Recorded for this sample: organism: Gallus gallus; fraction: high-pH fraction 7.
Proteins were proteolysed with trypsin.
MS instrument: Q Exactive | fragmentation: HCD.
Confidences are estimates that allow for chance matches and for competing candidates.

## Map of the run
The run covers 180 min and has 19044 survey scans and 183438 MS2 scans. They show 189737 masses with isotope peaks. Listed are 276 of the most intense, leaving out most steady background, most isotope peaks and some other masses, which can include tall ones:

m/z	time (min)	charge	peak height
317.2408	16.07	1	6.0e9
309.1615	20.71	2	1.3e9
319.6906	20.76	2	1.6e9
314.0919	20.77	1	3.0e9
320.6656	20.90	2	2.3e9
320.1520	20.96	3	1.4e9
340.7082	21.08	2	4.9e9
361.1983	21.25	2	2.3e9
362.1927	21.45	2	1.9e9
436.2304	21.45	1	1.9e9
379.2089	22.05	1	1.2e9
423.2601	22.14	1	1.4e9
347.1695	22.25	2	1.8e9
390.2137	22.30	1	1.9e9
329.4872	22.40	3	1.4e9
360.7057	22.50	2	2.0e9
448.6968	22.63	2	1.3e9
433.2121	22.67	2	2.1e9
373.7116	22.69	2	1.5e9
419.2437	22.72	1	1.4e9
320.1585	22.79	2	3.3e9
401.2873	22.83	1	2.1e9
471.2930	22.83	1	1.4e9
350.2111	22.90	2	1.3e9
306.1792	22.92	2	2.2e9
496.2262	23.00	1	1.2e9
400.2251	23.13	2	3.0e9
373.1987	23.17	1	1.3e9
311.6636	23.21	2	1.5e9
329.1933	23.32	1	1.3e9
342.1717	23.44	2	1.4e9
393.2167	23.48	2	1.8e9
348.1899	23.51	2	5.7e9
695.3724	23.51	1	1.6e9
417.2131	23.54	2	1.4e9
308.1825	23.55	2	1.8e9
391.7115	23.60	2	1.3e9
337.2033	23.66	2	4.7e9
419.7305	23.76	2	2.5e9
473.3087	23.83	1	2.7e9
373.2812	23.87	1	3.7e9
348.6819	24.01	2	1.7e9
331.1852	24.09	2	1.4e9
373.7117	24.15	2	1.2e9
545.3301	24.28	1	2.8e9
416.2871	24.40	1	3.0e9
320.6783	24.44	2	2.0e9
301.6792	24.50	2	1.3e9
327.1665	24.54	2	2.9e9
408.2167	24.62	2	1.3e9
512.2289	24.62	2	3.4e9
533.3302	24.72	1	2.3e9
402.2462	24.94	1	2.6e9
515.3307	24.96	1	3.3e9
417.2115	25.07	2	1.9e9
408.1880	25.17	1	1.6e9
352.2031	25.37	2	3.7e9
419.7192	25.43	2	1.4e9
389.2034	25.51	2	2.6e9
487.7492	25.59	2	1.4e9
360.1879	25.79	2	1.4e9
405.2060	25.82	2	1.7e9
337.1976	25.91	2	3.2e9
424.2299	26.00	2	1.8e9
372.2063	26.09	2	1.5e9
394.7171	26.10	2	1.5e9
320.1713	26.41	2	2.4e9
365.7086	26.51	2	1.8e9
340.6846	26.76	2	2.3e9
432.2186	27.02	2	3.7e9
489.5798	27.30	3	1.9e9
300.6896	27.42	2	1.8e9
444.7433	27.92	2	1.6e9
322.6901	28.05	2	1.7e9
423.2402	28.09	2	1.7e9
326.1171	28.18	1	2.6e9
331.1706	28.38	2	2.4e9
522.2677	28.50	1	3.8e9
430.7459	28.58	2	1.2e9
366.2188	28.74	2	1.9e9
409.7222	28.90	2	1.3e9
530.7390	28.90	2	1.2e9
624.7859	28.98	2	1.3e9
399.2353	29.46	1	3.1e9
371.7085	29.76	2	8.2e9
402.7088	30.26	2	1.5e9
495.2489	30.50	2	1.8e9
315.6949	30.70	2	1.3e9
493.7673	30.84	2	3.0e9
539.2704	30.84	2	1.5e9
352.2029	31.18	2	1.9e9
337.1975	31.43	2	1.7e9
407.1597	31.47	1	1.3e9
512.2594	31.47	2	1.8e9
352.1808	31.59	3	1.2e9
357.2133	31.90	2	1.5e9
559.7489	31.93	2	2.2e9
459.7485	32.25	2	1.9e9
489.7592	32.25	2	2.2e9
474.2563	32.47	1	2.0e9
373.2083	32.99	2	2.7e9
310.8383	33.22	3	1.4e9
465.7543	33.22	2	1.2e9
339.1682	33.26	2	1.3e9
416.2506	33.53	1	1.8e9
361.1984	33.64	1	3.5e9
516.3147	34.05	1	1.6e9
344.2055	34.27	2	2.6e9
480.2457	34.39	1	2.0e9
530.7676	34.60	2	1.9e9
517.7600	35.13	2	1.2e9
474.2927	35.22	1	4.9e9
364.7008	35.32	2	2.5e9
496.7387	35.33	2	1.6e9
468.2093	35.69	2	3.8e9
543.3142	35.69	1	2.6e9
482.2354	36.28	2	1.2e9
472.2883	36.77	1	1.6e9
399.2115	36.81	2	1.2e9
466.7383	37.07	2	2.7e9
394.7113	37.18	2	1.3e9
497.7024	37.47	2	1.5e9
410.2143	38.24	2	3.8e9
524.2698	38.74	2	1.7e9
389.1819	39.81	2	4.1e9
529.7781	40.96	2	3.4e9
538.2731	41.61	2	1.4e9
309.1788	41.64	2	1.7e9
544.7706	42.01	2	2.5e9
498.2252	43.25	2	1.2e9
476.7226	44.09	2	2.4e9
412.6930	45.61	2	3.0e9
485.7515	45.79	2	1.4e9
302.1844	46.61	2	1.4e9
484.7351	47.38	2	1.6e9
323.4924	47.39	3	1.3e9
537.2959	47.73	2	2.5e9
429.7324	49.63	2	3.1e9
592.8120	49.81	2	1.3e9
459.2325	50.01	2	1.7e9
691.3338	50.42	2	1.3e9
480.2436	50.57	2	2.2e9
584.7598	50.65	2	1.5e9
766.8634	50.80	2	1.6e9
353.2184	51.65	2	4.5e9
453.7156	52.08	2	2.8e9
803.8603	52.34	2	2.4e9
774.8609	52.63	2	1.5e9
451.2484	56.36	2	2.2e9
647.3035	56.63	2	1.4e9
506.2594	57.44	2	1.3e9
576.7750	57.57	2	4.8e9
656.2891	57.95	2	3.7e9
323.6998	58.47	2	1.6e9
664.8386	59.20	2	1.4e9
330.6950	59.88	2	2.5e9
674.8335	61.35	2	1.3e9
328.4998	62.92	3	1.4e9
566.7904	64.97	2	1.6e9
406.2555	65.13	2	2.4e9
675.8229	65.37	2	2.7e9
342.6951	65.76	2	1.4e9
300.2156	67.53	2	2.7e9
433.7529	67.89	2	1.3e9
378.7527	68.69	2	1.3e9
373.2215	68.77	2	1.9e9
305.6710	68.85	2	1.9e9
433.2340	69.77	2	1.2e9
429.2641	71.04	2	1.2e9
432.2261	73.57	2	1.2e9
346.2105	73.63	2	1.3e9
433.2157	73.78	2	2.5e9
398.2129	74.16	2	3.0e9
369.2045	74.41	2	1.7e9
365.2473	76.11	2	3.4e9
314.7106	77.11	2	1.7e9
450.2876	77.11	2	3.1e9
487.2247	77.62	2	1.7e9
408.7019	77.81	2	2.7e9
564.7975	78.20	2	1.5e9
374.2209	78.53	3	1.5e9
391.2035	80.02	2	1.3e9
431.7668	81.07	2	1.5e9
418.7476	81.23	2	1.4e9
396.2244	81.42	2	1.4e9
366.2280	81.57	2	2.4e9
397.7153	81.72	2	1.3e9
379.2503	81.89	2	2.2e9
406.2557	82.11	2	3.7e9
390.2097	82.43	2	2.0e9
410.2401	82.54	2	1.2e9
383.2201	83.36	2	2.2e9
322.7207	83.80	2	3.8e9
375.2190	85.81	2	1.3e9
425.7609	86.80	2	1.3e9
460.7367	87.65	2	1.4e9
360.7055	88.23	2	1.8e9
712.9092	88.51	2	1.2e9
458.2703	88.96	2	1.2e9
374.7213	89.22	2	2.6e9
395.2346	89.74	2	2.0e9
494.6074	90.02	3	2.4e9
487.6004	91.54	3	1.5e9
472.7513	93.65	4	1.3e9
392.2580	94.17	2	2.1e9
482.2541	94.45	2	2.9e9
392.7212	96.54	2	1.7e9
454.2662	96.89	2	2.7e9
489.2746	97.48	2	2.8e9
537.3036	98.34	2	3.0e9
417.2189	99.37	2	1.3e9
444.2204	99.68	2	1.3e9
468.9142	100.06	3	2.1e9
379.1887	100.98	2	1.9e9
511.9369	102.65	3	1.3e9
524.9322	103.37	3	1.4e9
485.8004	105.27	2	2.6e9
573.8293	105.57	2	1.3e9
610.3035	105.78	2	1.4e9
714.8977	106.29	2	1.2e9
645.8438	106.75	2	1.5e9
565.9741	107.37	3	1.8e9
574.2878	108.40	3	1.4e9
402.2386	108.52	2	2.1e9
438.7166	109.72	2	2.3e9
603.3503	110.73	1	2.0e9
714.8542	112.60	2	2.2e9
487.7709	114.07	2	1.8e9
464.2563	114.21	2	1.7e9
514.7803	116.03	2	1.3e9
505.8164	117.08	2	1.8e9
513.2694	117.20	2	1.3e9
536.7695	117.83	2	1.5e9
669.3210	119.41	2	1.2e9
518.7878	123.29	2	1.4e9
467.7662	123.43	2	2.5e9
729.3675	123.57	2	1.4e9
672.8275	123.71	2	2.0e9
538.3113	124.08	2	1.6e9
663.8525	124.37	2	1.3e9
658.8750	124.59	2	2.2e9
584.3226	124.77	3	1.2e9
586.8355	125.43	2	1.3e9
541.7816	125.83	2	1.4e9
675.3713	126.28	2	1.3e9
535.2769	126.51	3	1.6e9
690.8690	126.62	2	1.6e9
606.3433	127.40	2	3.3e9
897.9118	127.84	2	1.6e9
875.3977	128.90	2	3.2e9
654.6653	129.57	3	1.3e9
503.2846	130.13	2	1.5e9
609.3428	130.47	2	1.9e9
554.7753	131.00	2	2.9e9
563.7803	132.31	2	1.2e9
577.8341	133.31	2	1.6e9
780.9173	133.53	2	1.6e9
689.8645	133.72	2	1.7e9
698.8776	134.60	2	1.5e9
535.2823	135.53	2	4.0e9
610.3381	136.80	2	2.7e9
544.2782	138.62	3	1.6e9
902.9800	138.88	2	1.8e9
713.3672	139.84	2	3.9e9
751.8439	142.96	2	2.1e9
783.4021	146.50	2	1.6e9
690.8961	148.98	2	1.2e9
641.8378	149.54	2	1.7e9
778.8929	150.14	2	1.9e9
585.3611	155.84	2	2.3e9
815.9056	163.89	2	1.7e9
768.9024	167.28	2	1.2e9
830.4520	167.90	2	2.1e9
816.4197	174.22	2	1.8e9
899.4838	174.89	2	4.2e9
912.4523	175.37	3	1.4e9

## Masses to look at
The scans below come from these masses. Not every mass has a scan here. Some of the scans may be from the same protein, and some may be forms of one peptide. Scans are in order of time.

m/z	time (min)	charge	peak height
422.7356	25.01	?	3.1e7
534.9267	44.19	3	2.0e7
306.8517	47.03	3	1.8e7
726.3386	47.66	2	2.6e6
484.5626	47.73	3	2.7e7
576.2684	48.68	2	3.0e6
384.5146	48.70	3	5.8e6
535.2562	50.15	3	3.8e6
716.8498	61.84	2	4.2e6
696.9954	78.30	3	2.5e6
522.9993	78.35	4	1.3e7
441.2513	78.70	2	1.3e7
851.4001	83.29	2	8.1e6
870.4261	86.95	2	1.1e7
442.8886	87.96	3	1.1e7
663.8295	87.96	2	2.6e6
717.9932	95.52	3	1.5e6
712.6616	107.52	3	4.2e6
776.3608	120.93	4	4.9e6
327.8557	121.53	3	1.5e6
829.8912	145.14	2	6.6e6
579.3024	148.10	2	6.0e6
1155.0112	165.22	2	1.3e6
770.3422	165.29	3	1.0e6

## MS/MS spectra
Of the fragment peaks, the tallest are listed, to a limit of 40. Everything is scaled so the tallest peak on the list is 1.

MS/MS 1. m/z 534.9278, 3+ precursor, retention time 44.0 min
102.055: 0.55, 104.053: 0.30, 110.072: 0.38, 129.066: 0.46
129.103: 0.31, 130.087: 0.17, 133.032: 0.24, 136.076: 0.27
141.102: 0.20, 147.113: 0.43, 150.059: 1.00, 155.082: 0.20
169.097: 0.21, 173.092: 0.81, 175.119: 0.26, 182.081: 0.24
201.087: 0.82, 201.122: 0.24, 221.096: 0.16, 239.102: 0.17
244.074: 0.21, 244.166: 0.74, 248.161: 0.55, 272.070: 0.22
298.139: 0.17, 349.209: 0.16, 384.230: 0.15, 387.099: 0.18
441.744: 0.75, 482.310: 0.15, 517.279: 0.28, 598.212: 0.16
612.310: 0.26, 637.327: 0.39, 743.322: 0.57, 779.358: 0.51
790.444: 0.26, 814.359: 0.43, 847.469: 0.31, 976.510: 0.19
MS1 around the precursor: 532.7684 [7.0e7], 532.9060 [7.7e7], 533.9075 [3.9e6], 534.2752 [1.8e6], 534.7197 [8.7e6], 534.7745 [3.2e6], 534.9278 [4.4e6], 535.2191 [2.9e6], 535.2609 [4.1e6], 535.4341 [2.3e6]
Peak identities: {"147.113": "y1 +K", "248.161": "y2 +T", "790.444": "y6", "847.469": "y7 +G", "976.510": "y8 +E", "637.327": "y11^2+ +PAE", "201.087": "b2 +AE", "129.103": "y1-18", "130.087": "y1-17", "173.092": "a2", "298.139": "int. EPA", "102.055": "Imm-E", "136.076": "Imm-Y"}
Best candidate: AEEPAEEGPPK(cam)YTK (70%)
From: peptidylprolyl isomerase (FKBP3, A0A8V0YZ11), if the peptide is right

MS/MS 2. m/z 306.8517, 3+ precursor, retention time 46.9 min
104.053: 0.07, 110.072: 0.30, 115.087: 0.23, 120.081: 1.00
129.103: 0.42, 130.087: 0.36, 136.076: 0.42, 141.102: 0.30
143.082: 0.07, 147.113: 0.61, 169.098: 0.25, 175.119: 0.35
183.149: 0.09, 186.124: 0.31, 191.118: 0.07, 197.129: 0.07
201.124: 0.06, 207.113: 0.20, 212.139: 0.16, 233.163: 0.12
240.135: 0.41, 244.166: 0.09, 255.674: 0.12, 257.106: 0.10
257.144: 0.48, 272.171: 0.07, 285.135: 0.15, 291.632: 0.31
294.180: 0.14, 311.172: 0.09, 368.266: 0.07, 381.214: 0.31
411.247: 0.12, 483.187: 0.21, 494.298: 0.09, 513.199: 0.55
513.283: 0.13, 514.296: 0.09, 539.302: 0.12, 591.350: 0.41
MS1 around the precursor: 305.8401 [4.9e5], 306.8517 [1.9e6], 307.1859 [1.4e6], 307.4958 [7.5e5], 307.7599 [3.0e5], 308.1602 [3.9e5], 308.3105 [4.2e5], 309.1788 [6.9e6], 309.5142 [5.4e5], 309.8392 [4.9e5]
Peak identities: {"147.113": "y1 +K", "294.180": "y2 +F", "381.214": "y3 +S", "494.298": "y4 +L", "591.350": "y5 +P", "143.082": "b2 +AA", "129.103": "y1-18", "130.087": "y1-17", "311.172": "b3-17", "115.087": "a2", "120.081": "Imm-F"}
Best candidate: AAK(cam)PLSFK (80%); or (cam)-AAKPLSFK (5%)
From: peptidylprolyl isomerase (FKBP3, A0A8V0YZ11)

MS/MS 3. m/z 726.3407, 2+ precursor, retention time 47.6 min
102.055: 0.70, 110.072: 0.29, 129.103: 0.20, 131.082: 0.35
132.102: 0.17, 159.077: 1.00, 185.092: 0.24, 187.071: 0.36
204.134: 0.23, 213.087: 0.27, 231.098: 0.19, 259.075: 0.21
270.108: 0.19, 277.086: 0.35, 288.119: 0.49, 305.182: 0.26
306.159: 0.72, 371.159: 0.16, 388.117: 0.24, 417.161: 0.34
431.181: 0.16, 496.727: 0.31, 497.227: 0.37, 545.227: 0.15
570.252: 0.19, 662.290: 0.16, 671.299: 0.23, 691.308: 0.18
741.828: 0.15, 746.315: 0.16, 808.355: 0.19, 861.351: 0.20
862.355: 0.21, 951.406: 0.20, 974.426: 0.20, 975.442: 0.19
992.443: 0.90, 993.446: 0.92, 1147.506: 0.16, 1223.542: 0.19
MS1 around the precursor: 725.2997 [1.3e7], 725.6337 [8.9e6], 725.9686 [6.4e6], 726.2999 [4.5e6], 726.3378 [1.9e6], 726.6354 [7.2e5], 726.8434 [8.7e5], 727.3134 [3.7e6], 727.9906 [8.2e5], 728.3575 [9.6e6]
Peak identities: {"204.134": "y2 +GK", "305.182": "y3 +T", "951.406": "y7", "662.290": "y11^2+", "1147.506": "b9", "129.103": "y1-18", "110.072": "Imm-H"}
Best candidate: KGDTVHC(cam)WYTGK (90%)
From: peptidylprolyl isomerase (FKBP3, A0A8V0YZ11)

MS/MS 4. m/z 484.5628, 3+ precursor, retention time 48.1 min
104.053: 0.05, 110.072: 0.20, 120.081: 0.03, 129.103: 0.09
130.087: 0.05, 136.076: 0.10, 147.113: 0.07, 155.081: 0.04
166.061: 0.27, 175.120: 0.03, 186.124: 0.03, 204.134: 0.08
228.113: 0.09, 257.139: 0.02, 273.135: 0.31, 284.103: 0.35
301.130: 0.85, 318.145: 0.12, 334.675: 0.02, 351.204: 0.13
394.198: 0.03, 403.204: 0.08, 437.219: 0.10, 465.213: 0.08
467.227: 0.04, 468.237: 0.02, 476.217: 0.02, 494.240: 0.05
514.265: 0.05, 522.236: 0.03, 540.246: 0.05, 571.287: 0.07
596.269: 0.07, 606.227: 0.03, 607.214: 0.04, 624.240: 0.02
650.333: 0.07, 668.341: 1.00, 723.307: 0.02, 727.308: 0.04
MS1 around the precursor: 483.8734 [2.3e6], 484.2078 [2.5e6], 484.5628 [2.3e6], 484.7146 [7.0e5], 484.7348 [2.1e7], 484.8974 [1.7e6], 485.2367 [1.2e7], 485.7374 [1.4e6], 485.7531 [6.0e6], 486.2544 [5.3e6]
Peak identities: {"147.113": "y1 +K", "204.134": "y2 +G", "186.124": "b2 +KG", "129.103": "y1-18", "130.087": "y1-17", "110.072": "Imm-H", "136.076": "Imm-Y"}
Best candidate: KGDTVHC(cam)WYTGK (90%)
From: peptidylprolyl isomerase (FKBP3, A0A8V0YZ11)
Probable second peptide in the scan: YHPGYFGK, 2+, precursor 484.73. Ions: b2 301.130, y3 351.204, y4 514.265, y5 571.287, y6 668.341

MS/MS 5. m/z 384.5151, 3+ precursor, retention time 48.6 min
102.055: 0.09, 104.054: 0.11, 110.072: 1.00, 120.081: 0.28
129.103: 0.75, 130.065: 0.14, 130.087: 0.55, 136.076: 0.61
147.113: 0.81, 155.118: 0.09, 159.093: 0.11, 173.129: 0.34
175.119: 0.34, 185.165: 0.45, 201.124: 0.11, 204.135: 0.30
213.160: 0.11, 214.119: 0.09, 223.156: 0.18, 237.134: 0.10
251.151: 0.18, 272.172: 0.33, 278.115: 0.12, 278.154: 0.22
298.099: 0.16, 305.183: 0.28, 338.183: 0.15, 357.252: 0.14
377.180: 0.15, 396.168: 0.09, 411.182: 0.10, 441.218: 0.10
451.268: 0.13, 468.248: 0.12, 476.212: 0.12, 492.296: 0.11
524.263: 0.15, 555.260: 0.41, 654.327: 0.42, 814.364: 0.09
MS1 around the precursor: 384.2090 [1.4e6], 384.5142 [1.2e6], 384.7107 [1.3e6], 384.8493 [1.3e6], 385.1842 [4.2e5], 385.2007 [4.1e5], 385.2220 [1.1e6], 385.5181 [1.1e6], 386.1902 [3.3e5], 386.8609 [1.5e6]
Peak identities: {"147.113": "y1 +K", "204.135": "y2 +G", "305.183": "y3 +T", "468.248": "y4 +Y", "654.327": "y5 +W", "814.364": "y6 +C(cam)", "476.212": "y7^2+ +H", "201.124": "b2 +TV", "338.183": "b3 +H", "129.103": "y1-18", "130.087": "y1-17", "173.129": "a2", "237.134": "int. VH", "298.099": "int. HC(cam)", "110.072": "Imm-H", "136.076": "Imm-Y", "159.093": "Imm-W"}
Best candidate: TVHC(cam)WYTGK (99%)
From: peptidylprolyl isomerase (FKBP3, A0A8V0YZ11)

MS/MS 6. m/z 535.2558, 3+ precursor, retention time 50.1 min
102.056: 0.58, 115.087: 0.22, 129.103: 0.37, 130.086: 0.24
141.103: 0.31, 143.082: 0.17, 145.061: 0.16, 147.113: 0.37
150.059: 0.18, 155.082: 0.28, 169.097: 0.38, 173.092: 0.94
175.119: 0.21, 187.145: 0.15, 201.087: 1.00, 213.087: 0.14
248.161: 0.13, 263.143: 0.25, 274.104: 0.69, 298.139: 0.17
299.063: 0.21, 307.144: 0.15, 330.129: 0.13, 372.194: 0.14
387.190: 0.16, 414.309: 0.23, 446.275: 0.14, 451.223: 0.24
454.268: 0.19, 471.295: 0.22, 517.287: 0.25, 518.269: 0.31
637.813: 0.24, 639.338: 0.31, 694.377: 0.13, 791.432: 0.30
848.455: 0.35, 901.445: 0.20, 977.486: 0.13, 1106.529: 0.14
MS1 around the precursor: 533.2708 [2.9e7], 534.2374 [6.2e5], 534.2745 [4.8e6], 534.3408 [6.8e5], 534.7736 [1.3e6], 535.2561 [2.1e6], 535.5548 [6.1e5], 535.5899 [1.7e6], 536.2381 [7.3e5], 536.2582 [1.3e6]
Peak identities: {"147.113": "y1 +K", "248.161": "y2 +T", "694.377": "y5 +PK(cm)Y", "791.432": "y6 +P", "848.455": "y7 +G", "977.486": "y8 +E", "1106.529": "y9 +E", "637.813": "y11^2+ +PA", "201.087": "b2 +AE", "330.129": "b3 +E", "129.103": "y1-18", "130.086": "y1-17", "173.092": "a2", "298.139": "int. EPA", "102.056": "Imm-E"}
Best candidate: AEEPAEEGPPK(cm)YTK (70%)
From: peptidylprolyl isomerase (FKBP3, A0A8V0YZ11), if the peptide is right

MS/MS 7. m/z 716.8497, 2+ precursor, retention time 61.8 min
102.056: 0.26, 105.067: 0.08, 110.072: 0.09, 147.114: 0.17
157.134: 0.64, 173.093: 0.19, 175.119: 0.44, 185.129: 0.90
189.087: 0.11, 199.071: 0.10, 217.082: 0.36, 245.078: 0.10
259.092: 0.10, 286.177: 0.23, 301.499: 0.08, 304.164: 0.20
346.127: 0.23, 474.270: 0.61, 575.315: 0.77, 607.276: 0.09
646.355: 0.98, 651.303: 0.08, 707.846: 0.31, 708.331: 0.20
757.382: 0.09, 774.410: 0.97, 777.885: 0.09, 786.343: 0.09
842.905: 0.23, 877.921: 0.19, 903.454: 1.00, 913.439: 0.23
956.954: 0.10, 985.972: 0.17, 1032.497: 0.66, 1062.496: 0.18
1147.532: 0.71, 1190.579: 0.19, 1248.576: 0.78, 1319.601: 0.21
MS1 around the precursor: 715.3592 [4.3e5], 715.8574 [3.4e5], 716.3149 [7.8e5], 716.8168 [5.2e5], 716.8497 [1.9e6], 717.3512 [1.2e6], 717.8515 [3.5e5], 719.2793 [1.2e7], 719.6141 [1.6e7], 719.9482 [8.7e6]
Peak identities: {"175.119": "y1 +R", "304.164": "y2 +E", "474.270": "y4 +GL", "575.315": "y5 +T", "646.355": "y6 +A", "774.410": "y7 +Q", "903.454": "y8 +E", "1032.497": "y9 +E", "1147.532": "y10 +D", "1248.576": "y11 +T", "1319.601": "y12 +A", "185.129": "b2 +LA", "286.177": "b3 +T", "757.382": "y7-17", "651.303": "y12-18^2+", "157.134": "a2", "707.846": "parent-18^2+", "708.331": "parent-17^2+", "173.093": "int. AT", "189.087": "int. TD-28", "199.071": "int. TD-18", "217.082": "int. TD", "245.078": "int. DE", "259.092": "int. EE", "346.127": "int. TDE", "102.056": "Imm-E"}
Best candidate: LATDEEQATGLER (99%)
From: Cytochrome c oxidase subunit 5B, mitochondrial (COX5B, A0A8V0Z2Y8)

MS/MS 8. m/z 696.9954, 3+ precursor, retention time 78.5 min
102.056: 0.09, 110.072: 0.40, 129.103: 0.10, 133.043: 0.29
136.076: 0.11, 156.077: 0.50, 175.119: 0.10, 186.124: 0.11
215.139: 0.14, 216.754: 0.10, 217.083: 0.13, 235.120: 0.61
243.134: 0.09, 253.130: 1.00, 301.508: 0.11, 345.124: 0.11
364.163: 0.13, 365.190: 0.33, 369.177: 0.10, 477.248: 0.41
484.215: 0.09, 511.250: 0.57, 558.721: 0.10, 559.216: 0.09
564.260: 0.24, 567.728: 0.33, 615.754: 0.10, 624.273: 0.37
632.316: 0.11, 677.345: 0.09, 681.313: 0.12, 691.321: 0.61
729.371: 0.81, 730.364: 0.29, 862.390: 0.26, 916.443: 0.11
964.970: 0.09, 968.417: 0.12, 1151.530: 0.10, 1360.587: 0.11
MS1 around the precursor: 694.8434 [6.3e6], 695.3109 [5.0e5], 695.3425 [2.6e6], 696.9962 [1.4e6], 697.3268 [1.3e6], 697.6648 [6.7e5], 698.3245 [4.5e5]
Peak identities: {"156.077": "y1 +H", "253.130": "y2 +P", "632.316": "y5 +HEL", "729.371": "y6 +P", "365.190": "y6^2+", "916.443": "y15^2+", "964.970": "y16^2+ +P", "345.124": "b3 +C(cam)PS", "567.728": "b9^2+", "624.273": "b10^2+ +L", "862.390": "b14^2+", "235.120": "y2-18", "477.248": "y4-18", "558.721": "b9-18^2+", "559.216": "b9-17^2+", "615.754": "b10-17^2+", "133.043": "a1", "691.321": "parent-17^3+", "215.139": "int. EL-28", "243.134": "int. EL", "364.163": "int. PHE", "102.056": "Imm-E", "110.072": "Imm-H", "136.076": "Imm-Y"}
Best candidate: C(cam)PSC(cam)GSHYK(cam)LIPHELPH (50%); or C(cam)PSC(cam)GSH(cam)YKLIPHELPH (25%)
From: Cytochrome c oxidase subunit 5B, mitochondrial (COX5B, A0A8V0Z2Y8), if the peptide is right

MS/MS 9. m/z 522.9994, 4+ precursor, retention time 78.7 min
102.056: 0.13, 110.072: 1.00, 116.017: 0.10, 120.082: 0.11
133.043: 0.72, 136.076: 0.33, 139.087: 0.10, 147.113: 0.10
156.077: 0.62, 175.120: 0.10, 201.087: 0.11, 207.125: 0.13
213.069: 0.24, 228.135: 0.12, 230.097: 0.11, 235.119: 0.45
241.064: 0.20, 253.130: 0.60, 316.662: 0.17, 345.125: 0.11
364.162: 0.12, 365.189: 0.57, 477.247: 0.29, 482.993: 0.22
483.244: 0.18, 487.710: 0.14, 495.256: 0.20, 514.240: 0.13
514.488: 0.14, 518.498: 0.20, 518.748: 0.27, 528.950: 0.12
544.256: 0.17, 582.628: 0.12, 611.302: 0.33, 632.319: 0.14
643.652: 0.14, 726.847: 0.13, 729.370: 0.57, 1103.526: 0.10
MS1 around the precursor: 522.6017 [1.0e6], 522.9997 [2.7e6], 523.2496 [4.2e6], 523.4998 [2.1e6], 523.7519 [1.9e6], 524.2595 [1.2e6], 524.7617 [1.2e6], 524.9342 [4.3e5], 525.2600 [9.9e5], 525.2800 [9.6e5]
Peak identities: {"156.077": "y1 +H", "253.130": "y2 +P", "495.256": "y4 +EL", "632.319": "y5 +H", "316.662": "y5^2+", "729.370": "y6 +P", "365.189": "y6^2+", "528.950": "y13^3+", "611.302": "y15^3+ +SC(cam)", "643.652": "y16^3+ +P", "482.993": "y16^4+", "345.125": "b3 +C(cam)PS", "235.119": "y2-18", "477.247": "y4-18", "133.043": "a1", "230.097": "a2", "518.498": "parent-18^4+", "518.748": "parent-17^4+", "364.162": "int. PHE", "102.056": "Imm-E", "110.072": "Imm-H", "136.076": "Imm-Y", "483.244": "y16^4+ isotope"}
Best candidate: C(cam)PSC(cam)GSHYK(cam)LIPHELPH (45%); or C(cam)PSC(cam)GSH(cam)YKLIPHELPH (20%)
From: Cytochrome c oxidase subunit 5B, mitochondrial (COX5B, A0A8V0Z2Y8), if the peptide is right

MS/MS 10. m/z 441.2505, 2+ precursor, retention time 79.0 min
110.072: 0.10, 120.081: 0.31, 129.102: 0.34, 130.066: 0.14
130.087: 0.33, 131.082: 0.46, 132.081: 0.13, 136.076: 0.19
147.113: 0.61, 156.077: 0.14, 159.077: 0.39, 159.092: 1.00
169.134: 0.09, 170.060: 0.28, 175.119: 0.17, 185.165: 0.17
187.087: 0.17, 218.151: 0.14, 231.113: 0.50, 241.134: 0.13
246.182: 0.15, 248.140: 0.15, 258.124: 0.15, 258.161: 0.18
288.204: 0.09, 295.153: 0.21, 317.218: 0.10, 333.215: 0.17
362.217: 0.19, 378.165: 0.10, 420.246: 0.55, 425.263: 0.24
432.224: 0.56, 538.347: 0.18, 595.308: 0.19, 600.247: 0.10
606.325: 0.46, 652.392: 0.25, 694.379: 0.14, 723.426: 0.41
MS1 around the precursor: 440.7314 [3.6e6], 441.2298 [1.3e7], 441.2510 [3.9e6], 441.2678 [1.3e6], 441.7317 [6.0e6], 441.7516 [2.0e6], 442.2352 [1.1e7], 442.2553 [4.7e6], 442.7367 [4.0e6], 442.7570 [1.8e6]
Peak identities: no ion series assigned
Best candidate: none found

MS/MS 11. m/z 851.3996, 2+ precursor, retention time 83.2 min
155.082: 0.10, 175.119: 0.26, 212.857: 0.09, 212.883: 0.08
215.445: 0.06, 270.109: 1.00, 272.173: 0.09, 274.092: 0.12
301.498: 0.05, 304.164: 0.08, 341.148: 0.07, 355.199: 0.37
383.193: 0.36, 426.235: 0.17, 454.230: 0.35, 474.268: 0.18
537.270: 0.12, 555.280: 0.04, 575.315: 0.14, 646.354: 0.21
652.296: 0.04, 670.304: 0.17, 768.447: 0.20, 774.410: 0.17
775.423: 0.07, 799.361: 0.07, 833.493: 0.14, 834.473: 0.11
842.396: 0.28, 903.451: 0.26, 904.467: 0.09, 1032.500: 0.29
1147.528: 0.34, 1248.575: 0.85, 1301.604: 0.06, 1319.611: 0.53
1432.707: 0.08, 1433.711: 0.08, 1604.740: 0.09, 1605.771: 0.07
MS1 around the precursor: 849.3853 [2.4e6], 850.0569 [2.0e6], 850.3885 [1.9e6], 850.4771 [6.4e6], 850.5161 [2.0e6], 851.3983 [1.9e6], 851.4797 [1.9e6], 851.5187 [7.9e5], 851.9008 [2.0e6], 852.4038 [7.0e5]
Compared with scan 7, this peptide measures about 269.10 Da heavier. Recurring here: that scan's y5, y6, y7, y8, y9, y10, y11 and y12. Moved by the same mass: that scan's b2 to 454.230 (b5 here), b3 to 555.280 (b6 here).
Peak identities: {"175.119": "y1 +R", "304.164": "y2 +E", "474.268": "y4 +GL", "575.315": "y5 +T", "646.354": "y6 +A", "774.410": "y7 +Q", "903.451": "y8 +E", "1032.500": "y9 +E", "1147.528": "y10 +D", "1248.575": "y11 +T", "1319.611": "y12 +A", "1432.707": "y13 +L", "1604.740": "y15 +GD", "155.082": "b2 +PG", "270.109": "b3 +D", "383.193": "b4 +L", "454.230": "b5 +A", "555.280": "b6 +T", "670.304": "b7 +D", "1301.604": "y12-18", "537.270": "b6-18", "652.296": "b7-18", "355.199": "a4", "426.235": "a5", "842.396": "parent-18^2+", "1433.711": "y13 isotope"}
Best candidate: PGDLATDEEQATGLER (99%)
From: Cytochrome c oxidase subunit 5B, mitochondrial (COX5B, A0A8V0Z2Y8)

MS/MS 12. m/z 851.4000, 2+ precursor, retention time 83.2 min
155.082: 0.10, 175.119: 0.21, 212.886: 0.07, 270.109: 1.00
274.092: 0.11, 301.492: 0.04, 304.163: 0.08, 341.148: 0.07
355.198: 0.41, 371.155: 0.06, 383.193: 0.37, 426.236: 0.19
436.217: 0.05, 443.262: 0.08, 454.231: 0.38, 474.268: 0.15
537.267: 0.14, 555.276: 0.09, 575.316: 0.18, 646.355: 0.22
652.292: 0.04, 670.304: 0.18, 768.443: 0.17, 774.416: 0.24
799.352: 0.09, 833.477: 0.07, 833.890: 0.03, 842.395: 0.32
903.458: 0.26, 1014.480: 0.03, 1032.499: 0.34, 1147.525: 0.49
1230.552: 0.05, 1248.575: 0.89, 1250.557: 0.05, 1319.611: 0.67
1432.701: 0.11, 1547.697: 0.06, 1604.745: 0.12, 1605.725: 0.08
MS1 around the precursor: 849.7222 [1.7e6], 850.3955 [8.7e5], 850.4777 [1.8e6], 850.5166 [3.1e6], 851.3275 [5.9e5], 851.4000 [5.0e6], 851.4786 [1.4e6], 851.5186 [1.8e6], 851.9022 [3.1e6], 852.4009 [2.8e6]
Same precursor as scan 11 and at about the same time. Recurring here: scan 11's y7, y8, y9, y10, y11, y12, y13 and y15.
Peak identities: {"175.119": "y1 +R", "304.163": "y2 +E", "474.268": "y4 +GL", "575.316": "y5 +T", "646.355": "y6 +A", "774.416": "y7 +Q", "903.458": "y8 +E", "1032.499": "y9 +E", "1147.525": "y10 +D", "1248.575": "y11 +T", "1319.611": "y12 +A", "1432.701": "y13 +L", "1604.745": "y15 +GD", "155.082": "b2 +PG", "270.109": "b3 +D", "383.193": "b4 +L", "454.231": "b5 +A", "555.276": "b6 +T", "670.304": "b7 +D", "799.352": "b8 +E", "1014.480": "y9-18", "1230.552": "y11-18", "436.217": "b5-18", "537.267": "b6-18", "652.292": "b7-18", "355.198": "a4", "426.236": "a5", "842.395": "parent-18^2+"}
Best candidate: PGDLATDEEQATGLER (99%)
From: Cytochrome c oxidase subunit 5B, mitochondrial (COX5B, A0A8V0Z2Y8)

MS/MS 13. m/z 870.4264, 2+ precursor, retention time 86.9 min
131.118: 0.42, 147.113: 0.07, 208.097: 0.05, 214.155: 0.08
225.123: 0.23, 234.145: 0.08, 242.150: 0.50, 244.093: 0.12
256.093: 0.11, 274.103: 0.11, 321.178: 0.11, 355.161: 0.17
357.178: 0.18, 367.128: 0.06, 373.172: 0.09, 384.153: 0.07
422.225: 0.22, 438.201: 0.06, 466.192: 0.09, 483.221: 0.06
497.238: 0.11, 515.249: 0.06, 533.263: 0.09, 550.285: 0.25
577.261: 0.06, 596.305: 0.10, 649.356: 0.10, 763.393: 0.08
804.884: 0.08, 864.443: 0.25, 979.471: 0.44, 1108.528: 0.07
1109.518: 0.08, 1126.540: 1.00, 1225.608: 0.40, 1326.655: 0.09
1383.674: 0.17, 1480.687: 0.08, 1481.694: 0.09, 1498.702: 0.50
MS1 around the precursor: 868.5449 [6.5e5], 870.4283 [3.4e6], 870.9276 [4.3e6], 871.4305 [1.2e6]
Peak identities: {"147.113": "y1 +K", "234.145": "y2 +S", "321.178": "y3 +S", "422.225": "y4 +T", "550.285": "y5 +Q", "649.356": "y6 +V", "763.393": "y7 +N", "864.443": "y8 +T", "979.471": "y9 +D", "1126.540": "y10 +F", "1225.608": "y11 +V", "1326.655": "y12 +T", "1383.674": "y13 +G", "1498.702": "y14 +D", "242.150": "b2 +LQ", "357.178": "b3 +D", "515.249": "b5 +GT", "533.263": "y5-17", "1108.528": "y10-18", "1109.518": "y10-17", "1480.687": "y14-18", "804.884": "y15-18^2+", "225.123": "b2-17", "497.238": "b5-18", "596.305": "b6-18", "214.155": "a2", "244.093": "int. QD", "256.093": "int. DGT-18", "274.103": "int. DGT", "373.172": "int. DGTV", "1481.694": "y14-18 isotope"}
Best candidate: LQDGTVFDTNVQTSSK (99%)
From: peptidylprolyl isomerase (FKBP3, A0A8V0YZ11)

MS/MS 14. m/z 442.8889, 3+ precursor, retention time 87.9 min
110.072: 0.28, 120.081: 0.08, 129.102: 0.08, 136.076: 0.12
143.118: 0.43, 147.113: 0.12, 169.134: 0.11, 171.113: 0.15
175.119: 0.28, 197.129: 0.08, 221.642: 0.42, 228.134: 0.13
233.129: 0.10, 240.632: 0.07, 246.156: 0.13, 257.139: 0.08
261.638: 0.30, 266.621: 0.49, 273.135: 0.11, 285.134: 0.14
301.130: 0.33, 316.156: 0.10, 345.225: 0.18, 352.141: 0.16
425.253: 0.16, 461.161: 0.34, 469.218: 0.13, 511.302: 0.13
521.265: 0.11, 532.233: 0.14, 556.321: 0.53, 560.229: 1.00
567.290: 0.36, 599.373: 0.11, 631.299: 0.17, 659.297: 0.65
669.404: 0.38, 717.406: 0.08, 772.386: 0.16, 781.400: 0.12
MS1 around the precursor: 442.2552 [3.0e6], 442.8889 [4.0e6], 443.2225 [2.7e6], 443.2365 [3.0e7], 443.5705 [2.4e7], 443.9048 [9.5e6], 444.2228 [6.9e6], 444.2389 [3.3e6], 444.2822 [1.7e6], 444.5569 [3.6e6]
Peak identities: {"147.113": "y1 +K", "781.400": "y6", "521.265": "y8^2+ +PY", "171.113": "b2 +GL", "129.102": "y1-18", "717.406": "y6-64", "143.118": "a2", "120.081": "Imm-F", "136.076": "Imm-Y"}
Best candidate: GLDPYSM(ox)FRPK (90%)
From: Cytochrome c oxidase subunit 5B, mitochondrial (COX5B, A0A8V0Z2Y8)

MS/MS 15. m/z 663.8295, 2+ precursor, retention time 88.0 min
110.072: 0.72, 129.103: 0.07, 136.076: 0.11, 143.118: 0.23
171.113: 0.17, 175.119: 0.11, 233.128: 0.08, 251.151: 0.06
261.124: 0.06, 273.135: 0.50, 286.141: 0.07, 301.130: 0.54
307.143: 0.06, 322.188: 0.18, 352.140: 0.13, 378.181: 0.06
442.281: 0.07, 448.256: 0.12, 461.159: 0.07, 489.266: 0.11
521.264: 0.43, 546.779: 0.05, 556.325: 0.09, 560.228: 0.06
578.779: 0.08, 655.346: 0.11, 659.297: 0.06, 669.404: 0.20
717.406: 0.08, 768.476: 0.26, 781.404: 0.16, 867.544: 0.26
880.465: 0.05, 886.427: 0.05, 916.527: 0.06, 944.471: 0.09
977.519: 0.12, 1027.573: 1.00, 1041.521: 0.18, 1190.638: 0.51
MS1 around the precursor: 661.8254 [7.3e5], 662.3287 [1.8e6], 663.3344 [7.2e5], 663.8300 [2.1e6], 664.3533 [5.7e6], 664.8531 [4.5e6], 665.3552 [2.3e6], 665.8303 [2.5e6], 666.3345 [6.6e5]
Same neutral mass as scan 14, at another charge and at about the same time. Recurring here: scan 14's b2, y6 and y8^2+.
Peak identities: {"781.404": "y6", "944.471": "y7 +Y", "1041.521": "y8 +P", "521.264": "y8^2+", "578.779": "y9^2+ +D", "171.113": "b2 +GL", "286.141": "b3 +D", "129.103": "y1-18", "717.406": "y6-64", "880.465": "y7-64", "977.519": "y8-64", "489.266": "y8-64^2+", "546.779": "y9-64^2+", "143.118": "a2", "136.076": "Imm-Y"}
Best candidate: GLDPYSM(ox)FRPK (90%)
From: Cytochrome c oxidase subunit 5B, mitochondrial (COX5B, A0A8V0Z2Y8)

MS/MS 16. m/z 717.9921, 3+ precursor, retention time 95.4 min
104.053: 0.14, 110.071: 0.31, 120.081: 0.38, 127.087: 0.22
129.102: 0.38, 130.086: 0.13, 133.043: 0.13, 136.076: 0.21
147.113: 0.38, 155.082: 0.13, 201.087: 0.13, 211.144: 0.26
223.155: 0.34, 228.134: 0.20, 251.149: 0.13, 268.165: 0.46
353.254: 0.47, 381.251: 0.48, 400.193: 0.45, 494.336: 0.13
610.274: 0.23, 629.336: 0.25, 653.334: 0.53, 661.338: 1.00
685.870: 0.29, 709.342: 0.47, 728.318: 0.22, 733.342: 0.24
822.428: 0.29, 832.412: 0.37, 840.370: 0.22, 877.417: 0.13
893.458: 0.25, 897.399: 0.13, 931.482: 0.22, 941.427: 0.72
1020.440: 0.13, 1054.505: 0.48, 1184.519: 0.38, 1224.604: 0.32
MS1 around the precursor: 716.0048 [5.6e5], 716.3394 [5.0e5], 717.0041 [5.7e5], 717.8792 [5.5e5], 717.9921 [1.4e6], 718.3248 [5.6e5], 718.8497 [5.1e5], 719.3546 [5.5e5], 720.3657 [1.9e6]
Peak identities: {"147.113": "y1 +K", "653.334": "y5", "897.399": "y7 +DE", "610.274": "b5", "709.342": "b6 +V", "822.428": "b7 +L", "893.458": "b8 +A", "129.102": "y1-18", "130.086": "y1-17", "104.053": "Imm-M", "110.071": "Imm-H", "133.043": "Imm-C(cam)", "136.076": "Imm-Y"}
Best candidate: QAHLC(cam)VLASDC(cam)DEPM(ox)YVK (85%); or QAHLC(cam)VLASNC(cam)DEPM(ox)YVK isolated at M+1 (5%)
From: 40S ribosomal protein S12 (Rps12l11, A0ABK0M3X9, Rattus norvegicus)
Probable second peptide in the scan: LPGLITSM(ox)ETTGAK, 2+, precursor 717.88. Ions: b2 211.144, b3 268.165, b4 381.251, b5 494.336, y8 840.370, y9 941.427, y10 1054.505, y12 1224.604

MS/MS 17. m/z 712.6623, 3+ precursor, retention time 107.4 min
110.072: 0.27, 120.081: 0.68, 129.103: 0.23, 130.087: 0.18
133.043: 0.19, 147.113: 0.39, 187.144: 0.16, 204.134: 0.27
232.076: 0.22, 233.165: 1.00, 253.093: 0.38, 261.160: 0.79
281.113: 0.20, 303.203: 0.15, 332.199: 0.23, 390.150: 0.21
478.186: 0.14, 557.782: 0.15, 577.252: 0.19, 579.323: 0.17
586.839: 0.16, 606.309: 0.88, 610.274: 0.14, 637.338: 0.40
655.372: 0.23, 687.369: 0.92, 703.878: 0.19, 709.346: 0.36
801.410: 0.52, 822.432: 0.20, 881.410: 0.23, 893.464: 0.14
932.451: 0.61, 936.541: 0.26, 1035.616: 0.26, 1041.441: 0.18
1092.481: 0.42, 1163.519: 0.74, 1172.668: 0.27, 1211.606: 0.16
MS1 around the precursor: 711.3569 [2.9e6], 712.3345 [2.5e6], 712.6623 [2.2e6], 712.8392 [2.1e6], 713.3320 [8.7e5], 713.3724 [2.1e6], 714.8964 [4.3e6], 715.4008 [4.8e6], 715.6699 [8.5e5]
Peak identities: {"147.113": "y1 +K", "637.338": "y5", "881.410": "y7 +DE", "1041.441": "y8 +C(cam)", "610.274": "b5", "709.346": "b6 +V", "822.432": "b7 +L", "893.464": "b8 +A", "129.103": "y1-18", "130.087": "y1-17", "110.072": "Imm-H", "133.043": "Imm-C(cam)"}
Best candidate: QAHLC(cam)VLASNC(cam)DEPMYVK isolated at M+1 (65%); or QAHLC(cam)VLASDC(cam)DEPMYVK (25%)
From: Small ribosomal subunit protein eS12 (RPS12, P84175), if the peptide is right

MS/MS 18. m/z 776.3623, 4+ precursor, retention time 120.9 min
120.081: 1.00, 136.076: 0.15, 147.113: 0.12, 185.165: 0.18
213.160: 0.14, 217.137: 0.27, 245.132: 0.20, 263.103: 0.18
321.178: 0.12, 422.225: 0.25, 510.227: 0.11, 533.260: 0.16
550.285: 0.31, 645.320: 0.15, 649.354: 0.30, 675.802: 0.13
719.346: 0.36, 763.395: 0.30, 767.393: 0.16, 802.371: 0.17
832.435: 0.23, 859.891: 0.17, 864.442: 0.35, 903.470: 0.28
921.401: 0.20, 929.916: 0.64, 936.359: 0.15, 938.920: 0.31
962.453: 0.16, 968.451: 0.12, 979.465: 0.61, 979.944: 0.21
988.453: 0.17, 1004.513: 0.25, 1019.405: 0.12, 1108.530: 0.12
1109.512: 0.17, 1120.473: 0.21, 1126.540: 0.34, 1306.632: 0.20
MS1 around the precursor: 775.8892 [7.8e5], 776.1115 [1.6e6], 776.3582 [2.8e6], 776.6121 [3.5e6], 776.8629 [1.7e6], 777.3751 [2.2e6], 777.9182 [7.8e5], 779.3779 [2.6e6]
Peak identities: {"147.113": "y1 +K", "321.178": "y3 +SS", "422.225": "y4 +T", "550.285": "y5 +Q", "649.354": "y6 +V", "763.395": "y7 +N", "864.442": "y8 +T", "979.465": "y9 +D", "1126.540": "y10 +F", "510.227": "b5", "1019.405": "b8 +C(cam)WY", "533.260": "y5-17", "962.453": "y9-17", "1108.530": "y10-18", "1109.512": "y10-17", "979.944": "b17-18^2+", "263.103": "int. FD", "120.081": "Imm-F", "136.076": "Imm-Y"}
Best candidate: GDTVHC(cam)WYTGK(cm)LQDGTVFDTNVQTSSK (30%)
From: peptidylprolyl isomerase (FKBP3, A0A8V0YZ11), if the peptide is right

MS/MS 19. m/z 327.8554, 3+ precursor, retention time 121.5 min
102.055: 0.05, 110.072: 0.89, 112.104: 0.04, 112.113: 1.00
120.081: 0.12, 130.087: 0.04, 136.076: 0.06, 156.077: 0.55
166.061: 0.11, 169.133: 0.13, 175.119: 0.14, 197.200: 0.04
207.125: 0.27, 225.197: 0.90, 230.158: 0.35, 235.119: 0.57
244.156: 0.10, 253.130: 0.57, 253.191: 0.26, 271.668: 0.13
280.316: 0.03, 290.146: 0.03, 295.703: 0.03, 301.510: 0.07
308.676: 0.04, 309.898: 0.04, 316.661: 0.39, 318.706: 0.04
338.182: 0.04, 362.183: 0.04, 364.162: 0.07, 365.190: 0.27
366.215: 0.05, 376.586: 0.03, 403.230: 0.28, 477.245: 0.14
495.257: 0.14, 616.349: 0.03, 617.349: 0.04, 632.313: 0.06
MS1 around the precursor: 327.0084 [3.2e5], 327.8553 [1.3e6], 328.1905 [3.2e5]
Peak identities: {"156.077": "y1 +H", "253.130": "y2 +P", "366.215": "y3 +L", "495.257": "y4 +E", "632.313": "y5 +H", "316.661": "y5^2+", "365.190": "y6^2+ +P", "253.191": "b2 +(+26)-LI", "244.156": "b4^2+ +PH", "616.349": "b5 +E", "308.676": "b5^2+", "235.119": "y2-18", "477.245": "y4-18", "112.113": "a1", "225.197": "a2", "364.162": "int. PHE", "102.055": "Imm-E", "110.072": "Imm-H"}
Best candidate: (+26)-LIPHELPH (85%)
From: Cytochrome c oxidase subunit 5B, mitochondrial (COX5B, A0A8V0Z2Y8)

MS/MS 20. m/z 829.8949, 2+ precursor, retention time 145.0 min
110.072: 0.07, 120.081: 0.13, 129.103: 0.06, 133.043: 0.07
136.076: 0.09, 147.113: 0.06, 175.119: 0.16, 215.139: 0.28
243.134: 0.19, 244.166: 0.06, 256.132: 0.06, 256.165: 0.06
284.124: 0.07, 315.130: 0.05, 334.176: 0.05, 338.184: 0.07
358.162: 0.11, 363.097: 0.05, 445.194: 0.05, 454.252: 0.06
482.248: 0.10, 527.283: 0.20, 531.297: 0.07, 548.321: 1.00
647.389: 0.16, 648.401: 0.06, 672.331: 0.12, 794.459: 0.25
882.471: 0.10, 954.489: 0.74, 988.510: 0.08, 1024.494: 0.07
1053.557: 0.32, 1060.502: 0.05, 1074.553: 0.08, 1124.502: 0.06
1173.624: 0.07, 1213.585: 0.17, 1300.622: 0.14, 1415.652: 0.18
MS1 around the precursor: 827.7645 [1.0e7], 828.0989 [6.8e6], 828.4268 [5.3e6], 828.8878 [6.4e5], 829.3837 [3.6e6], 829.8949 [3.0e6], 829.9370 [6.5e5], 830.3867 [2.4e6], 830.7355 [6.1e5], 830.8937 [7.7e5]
Peak identities: {"175.119": "y1 +R", "338.184": "y2 +Y", "548.321": "y4 +PL", "647.389": "y5 +V", "794.459": "y6 +F", "954.489": "y7 +C(cam)", "1053.557": "y8 +V", "527.283": "y8^2+", "1213.585": "y9 +C(cam)", "1300.622": "y10 +S", "1415.652": "y11 +D", "243.134": "b2 +LE", "358.162": "b3 +D", "445.194": "b4 +S", "531.297": "y4-17", "215.139": "a2", "363.097": "int. DSC(cam)", "120.081": "Imm-F", "133.043": "Imm-C(cam)", "136.076": "Imm-Y"}
Best candidate: LEDSC(cam)VC(cam)FVPLYR isolated at M+1 (99%)
From: Protein FAM169B (FAM169B, A0A8V0Z174)

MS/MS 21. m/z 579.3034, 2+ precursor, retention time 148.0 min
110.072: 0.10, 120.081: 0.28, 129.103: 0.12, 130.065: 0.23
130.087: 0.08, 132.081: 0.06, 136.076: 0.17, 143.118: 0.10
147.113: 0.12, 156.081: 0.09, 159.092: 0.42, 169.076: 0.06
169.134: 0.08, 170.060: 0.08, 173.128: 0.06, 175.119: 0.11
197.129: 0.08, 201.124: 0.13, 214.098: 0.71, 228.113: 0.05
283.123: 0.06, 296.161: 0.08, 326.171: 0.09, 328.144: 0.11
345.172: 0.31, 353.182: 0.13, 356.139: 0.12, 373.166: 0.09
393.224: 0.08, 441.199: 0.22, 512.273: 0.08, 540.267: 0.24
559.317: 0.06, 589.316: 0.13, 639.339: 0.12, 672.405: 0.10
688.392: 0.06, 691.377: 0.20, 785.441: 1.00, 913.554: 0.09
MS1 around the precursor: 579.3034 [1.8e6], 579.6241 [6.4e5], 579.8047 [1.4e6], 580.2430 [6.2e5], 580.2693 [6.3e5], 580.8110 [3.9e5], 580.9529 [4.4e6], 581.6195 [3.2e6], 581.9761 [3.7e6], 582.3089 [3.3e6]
Peak identities: {"147.113": "y1 +K", "589.316": "y5", "688.392": "y6 +V", "785.441": "y7 +P", "393.224": "y7^2+", "373.166": "b2 +WW", "129.103": "y1-18", "130.087": "y1-17", "345.172": "a2", "326.171": "int. PVE", "441.199": "int. PVED", "540.267": "int. PVEDV", "639.339": "int. PVEDVV", "159.092": "Imm-W"}
Best candidate: WWPVEDVVK (99%)
From: Protein FAM169B (FAM169B, A0A8V0Z174)

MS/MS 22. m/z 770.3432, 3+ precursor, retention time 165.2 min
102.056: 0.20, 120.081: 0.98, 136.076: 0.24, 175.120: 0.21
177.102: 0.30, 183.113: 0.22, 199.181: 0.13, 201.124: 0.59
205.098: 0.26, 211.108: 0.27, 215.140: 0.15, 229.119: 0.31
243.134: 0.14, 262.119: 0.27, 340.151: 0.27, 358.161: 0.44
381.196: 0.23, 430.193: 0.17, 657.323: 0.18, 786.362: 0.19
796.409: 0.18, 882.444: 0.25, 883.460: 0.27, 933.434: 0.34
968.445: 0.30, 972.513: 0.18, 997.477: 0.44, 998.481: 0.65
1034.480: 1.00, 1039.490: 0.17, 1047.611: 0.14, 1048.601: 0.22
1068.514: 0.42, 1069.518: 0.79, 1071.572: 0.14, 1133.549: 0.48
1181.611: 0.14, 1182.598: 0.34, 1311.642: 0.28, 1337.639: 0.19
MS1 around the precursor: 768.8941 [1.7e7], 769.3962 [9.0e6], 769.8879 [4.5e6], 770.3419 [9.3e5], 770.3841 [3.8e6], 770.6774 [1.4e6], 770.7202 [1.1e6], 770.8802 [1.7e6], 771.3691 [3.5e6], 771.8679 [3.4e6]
Peak identities: {"175.120": "y1 +R", "796.409": "y7", "968.445": "y9 +GD", "1039.490": "y10 +A", "102.056": "Imm-E", "120.081": "Imm-F", "136.076": "Imm-Y"}
Best candidate: NSDESC(cam)LAVFFAGDYTTANAR (60%)
From: Protein XRP2 (RP2, Q5ZHN4), if the peptide is right

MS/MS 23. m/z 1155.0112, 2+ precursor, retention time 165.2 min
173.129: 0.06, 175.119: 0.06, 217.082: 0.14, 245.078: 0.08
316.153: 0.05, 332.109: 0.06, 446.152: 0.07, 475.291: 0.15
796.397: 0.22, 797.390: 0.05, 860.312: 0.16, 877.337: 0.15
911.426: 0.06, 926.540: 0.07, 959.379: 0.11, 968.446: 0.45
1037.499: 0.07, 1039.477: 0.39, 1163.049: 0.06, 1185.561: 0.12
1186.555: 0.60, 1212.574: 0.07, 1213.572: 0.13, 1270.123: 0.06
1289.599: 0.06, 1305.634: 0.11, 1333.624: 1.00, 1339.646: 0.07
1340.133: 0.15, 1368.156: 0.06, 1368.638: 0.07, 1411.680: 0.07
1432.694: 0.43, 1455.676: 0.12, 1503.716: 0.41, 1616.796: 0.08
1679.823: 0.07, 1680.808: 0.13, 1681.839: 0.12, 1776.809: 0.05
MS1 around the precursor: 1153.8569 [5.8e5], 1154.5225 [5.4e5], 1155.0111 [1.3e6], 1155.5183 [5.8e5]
Peak identities: {"175.119": "y1 +R", "796.397": "y7", "911.426": "y8 +D", "968.446": "y9 +G", "1039.477": "y10 +A", "1186.555": "y11 +F", "1333.624": "y12 +F", "1432.694": "y13 +V", "1503.716": "y14 +A", "1616.796": "y15 +L", "1776.809": "y16 +C(cam)", "446.152": "b4", "877.337": "b8", "860.312": "b8-17", "959.379": "b9-17", "217.082": "int. ES", "245.078": "int. DE", "332.109": "int. SDE"}
Best candidate: NSDESC(cam)LAVFFAGDYTTANAR (99%)
From: Protein XRP2 (RP2, Q5ZHN4)

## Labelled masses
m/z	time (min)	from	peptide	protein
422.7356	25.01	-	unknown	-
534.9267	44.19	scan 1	AEEPAEEGPPK(cam)YTK (uncertain)	FKBP3, if the peptide is right
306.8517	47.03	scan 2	AAK(cam)PLSFK (site uncertain)	FKBP3
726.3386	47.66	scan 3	KGDTVHC(cam)WYTGK	FKBP3
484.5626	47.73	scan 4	KGDTVHC(cam)WYTGK	FKBP3
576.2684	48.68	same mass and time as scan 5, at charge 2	TVHC(cam)WYTGK	FKBP3
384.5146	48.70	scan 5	TVHC(cam)WYTGK	FKBP3
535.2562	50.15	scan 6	AEEPAEEGPPK(cm)YTK (uncertain)	FKBP3, if the peptide is right
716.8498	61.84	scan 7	LATDEEQATGLER	COX5B
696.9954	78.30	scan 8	C(cam)PSC(cam)GSHYK(cam)LIPHELPH (only a guess)	COX5B, if the peptide is right
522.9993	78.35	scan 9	C(cam)PSC(cam)GSHYK(cam)LIPHELPH (only a guess)	COX5B, if the peptide is right
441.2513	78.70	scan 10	unknown	-
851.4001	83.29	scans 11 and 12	PGDLATDEEQATGLER	COX5B
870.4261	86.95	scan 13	LQDGTVFDTNVQTSSK	FKBP3
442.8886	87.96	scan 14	GLDPYSM(ox)FRPK	COX5B
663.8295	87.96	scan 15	GLDPYSM(ox)FRPK	COX5B
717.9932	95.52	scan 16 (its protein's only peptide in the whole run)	QAHLC(cam)VLASDC(cam)DEPM(ox)YVK	Rps12l11 (rests on one peptide)
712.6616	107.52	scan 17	QAHLC(cam)VLASNC(cam)DEPMYVK isolated at M+1 (uncertain)	RPS12, if the peptide is right
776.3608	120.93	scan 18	GDTVHC(cam)WYTGK(cm)LQDGTVFDTNVQTSSK (only a guess)	FKBP3, if the peptide is right
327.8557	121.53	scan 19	(+26)-LIPHELPH	COX5B
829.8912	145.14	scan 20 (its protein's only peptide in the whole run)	LEDSC(cam)VC(cam)FVPLYR isolated at M+1	FAM169B (rests on one peptide)
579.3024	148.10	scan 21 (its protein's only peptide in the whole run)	WWPVEDVVK	FAM169B (rests on one peptide)
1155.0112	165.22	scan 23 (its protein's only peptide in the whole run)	NSDESC(cam)LAVFFAGDYTTANAR	RP2 (rests on one peptide)
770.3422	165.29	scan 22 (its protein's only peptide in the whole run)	NSDESC(cam)LAVFFAGDYTTANAR (uncertain)	RP2, if the peptide is right (rests on one peptide)

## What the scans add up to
- Scans 2, 3, 4, 5 and 13: 4 peptides of peptidylprolyl isomerase (FKBP3, A0A8V0YZ11). These scans cover residues 352-379 and 383-390 of its 449 residues. Scans 1, 6 and 18 may belong here too.
- Scans 7, 11, 12, 14, 15 and 19: 4 peptides of Cytochrome c oxidase subunit 5B, mitochondrial (COX5B, A0A8V0Z2Y8). These scans cover residues 109-124, 133-143 and 197-204 of its 204 residues. Scans 8 and 9 may belong here too.
- Scans 20 and 21: 2 peptides of Protein FAM169B (FAM169B, A0A8V0Z174). These scans cover residues 79-91 and 119-127 of its 306 residues.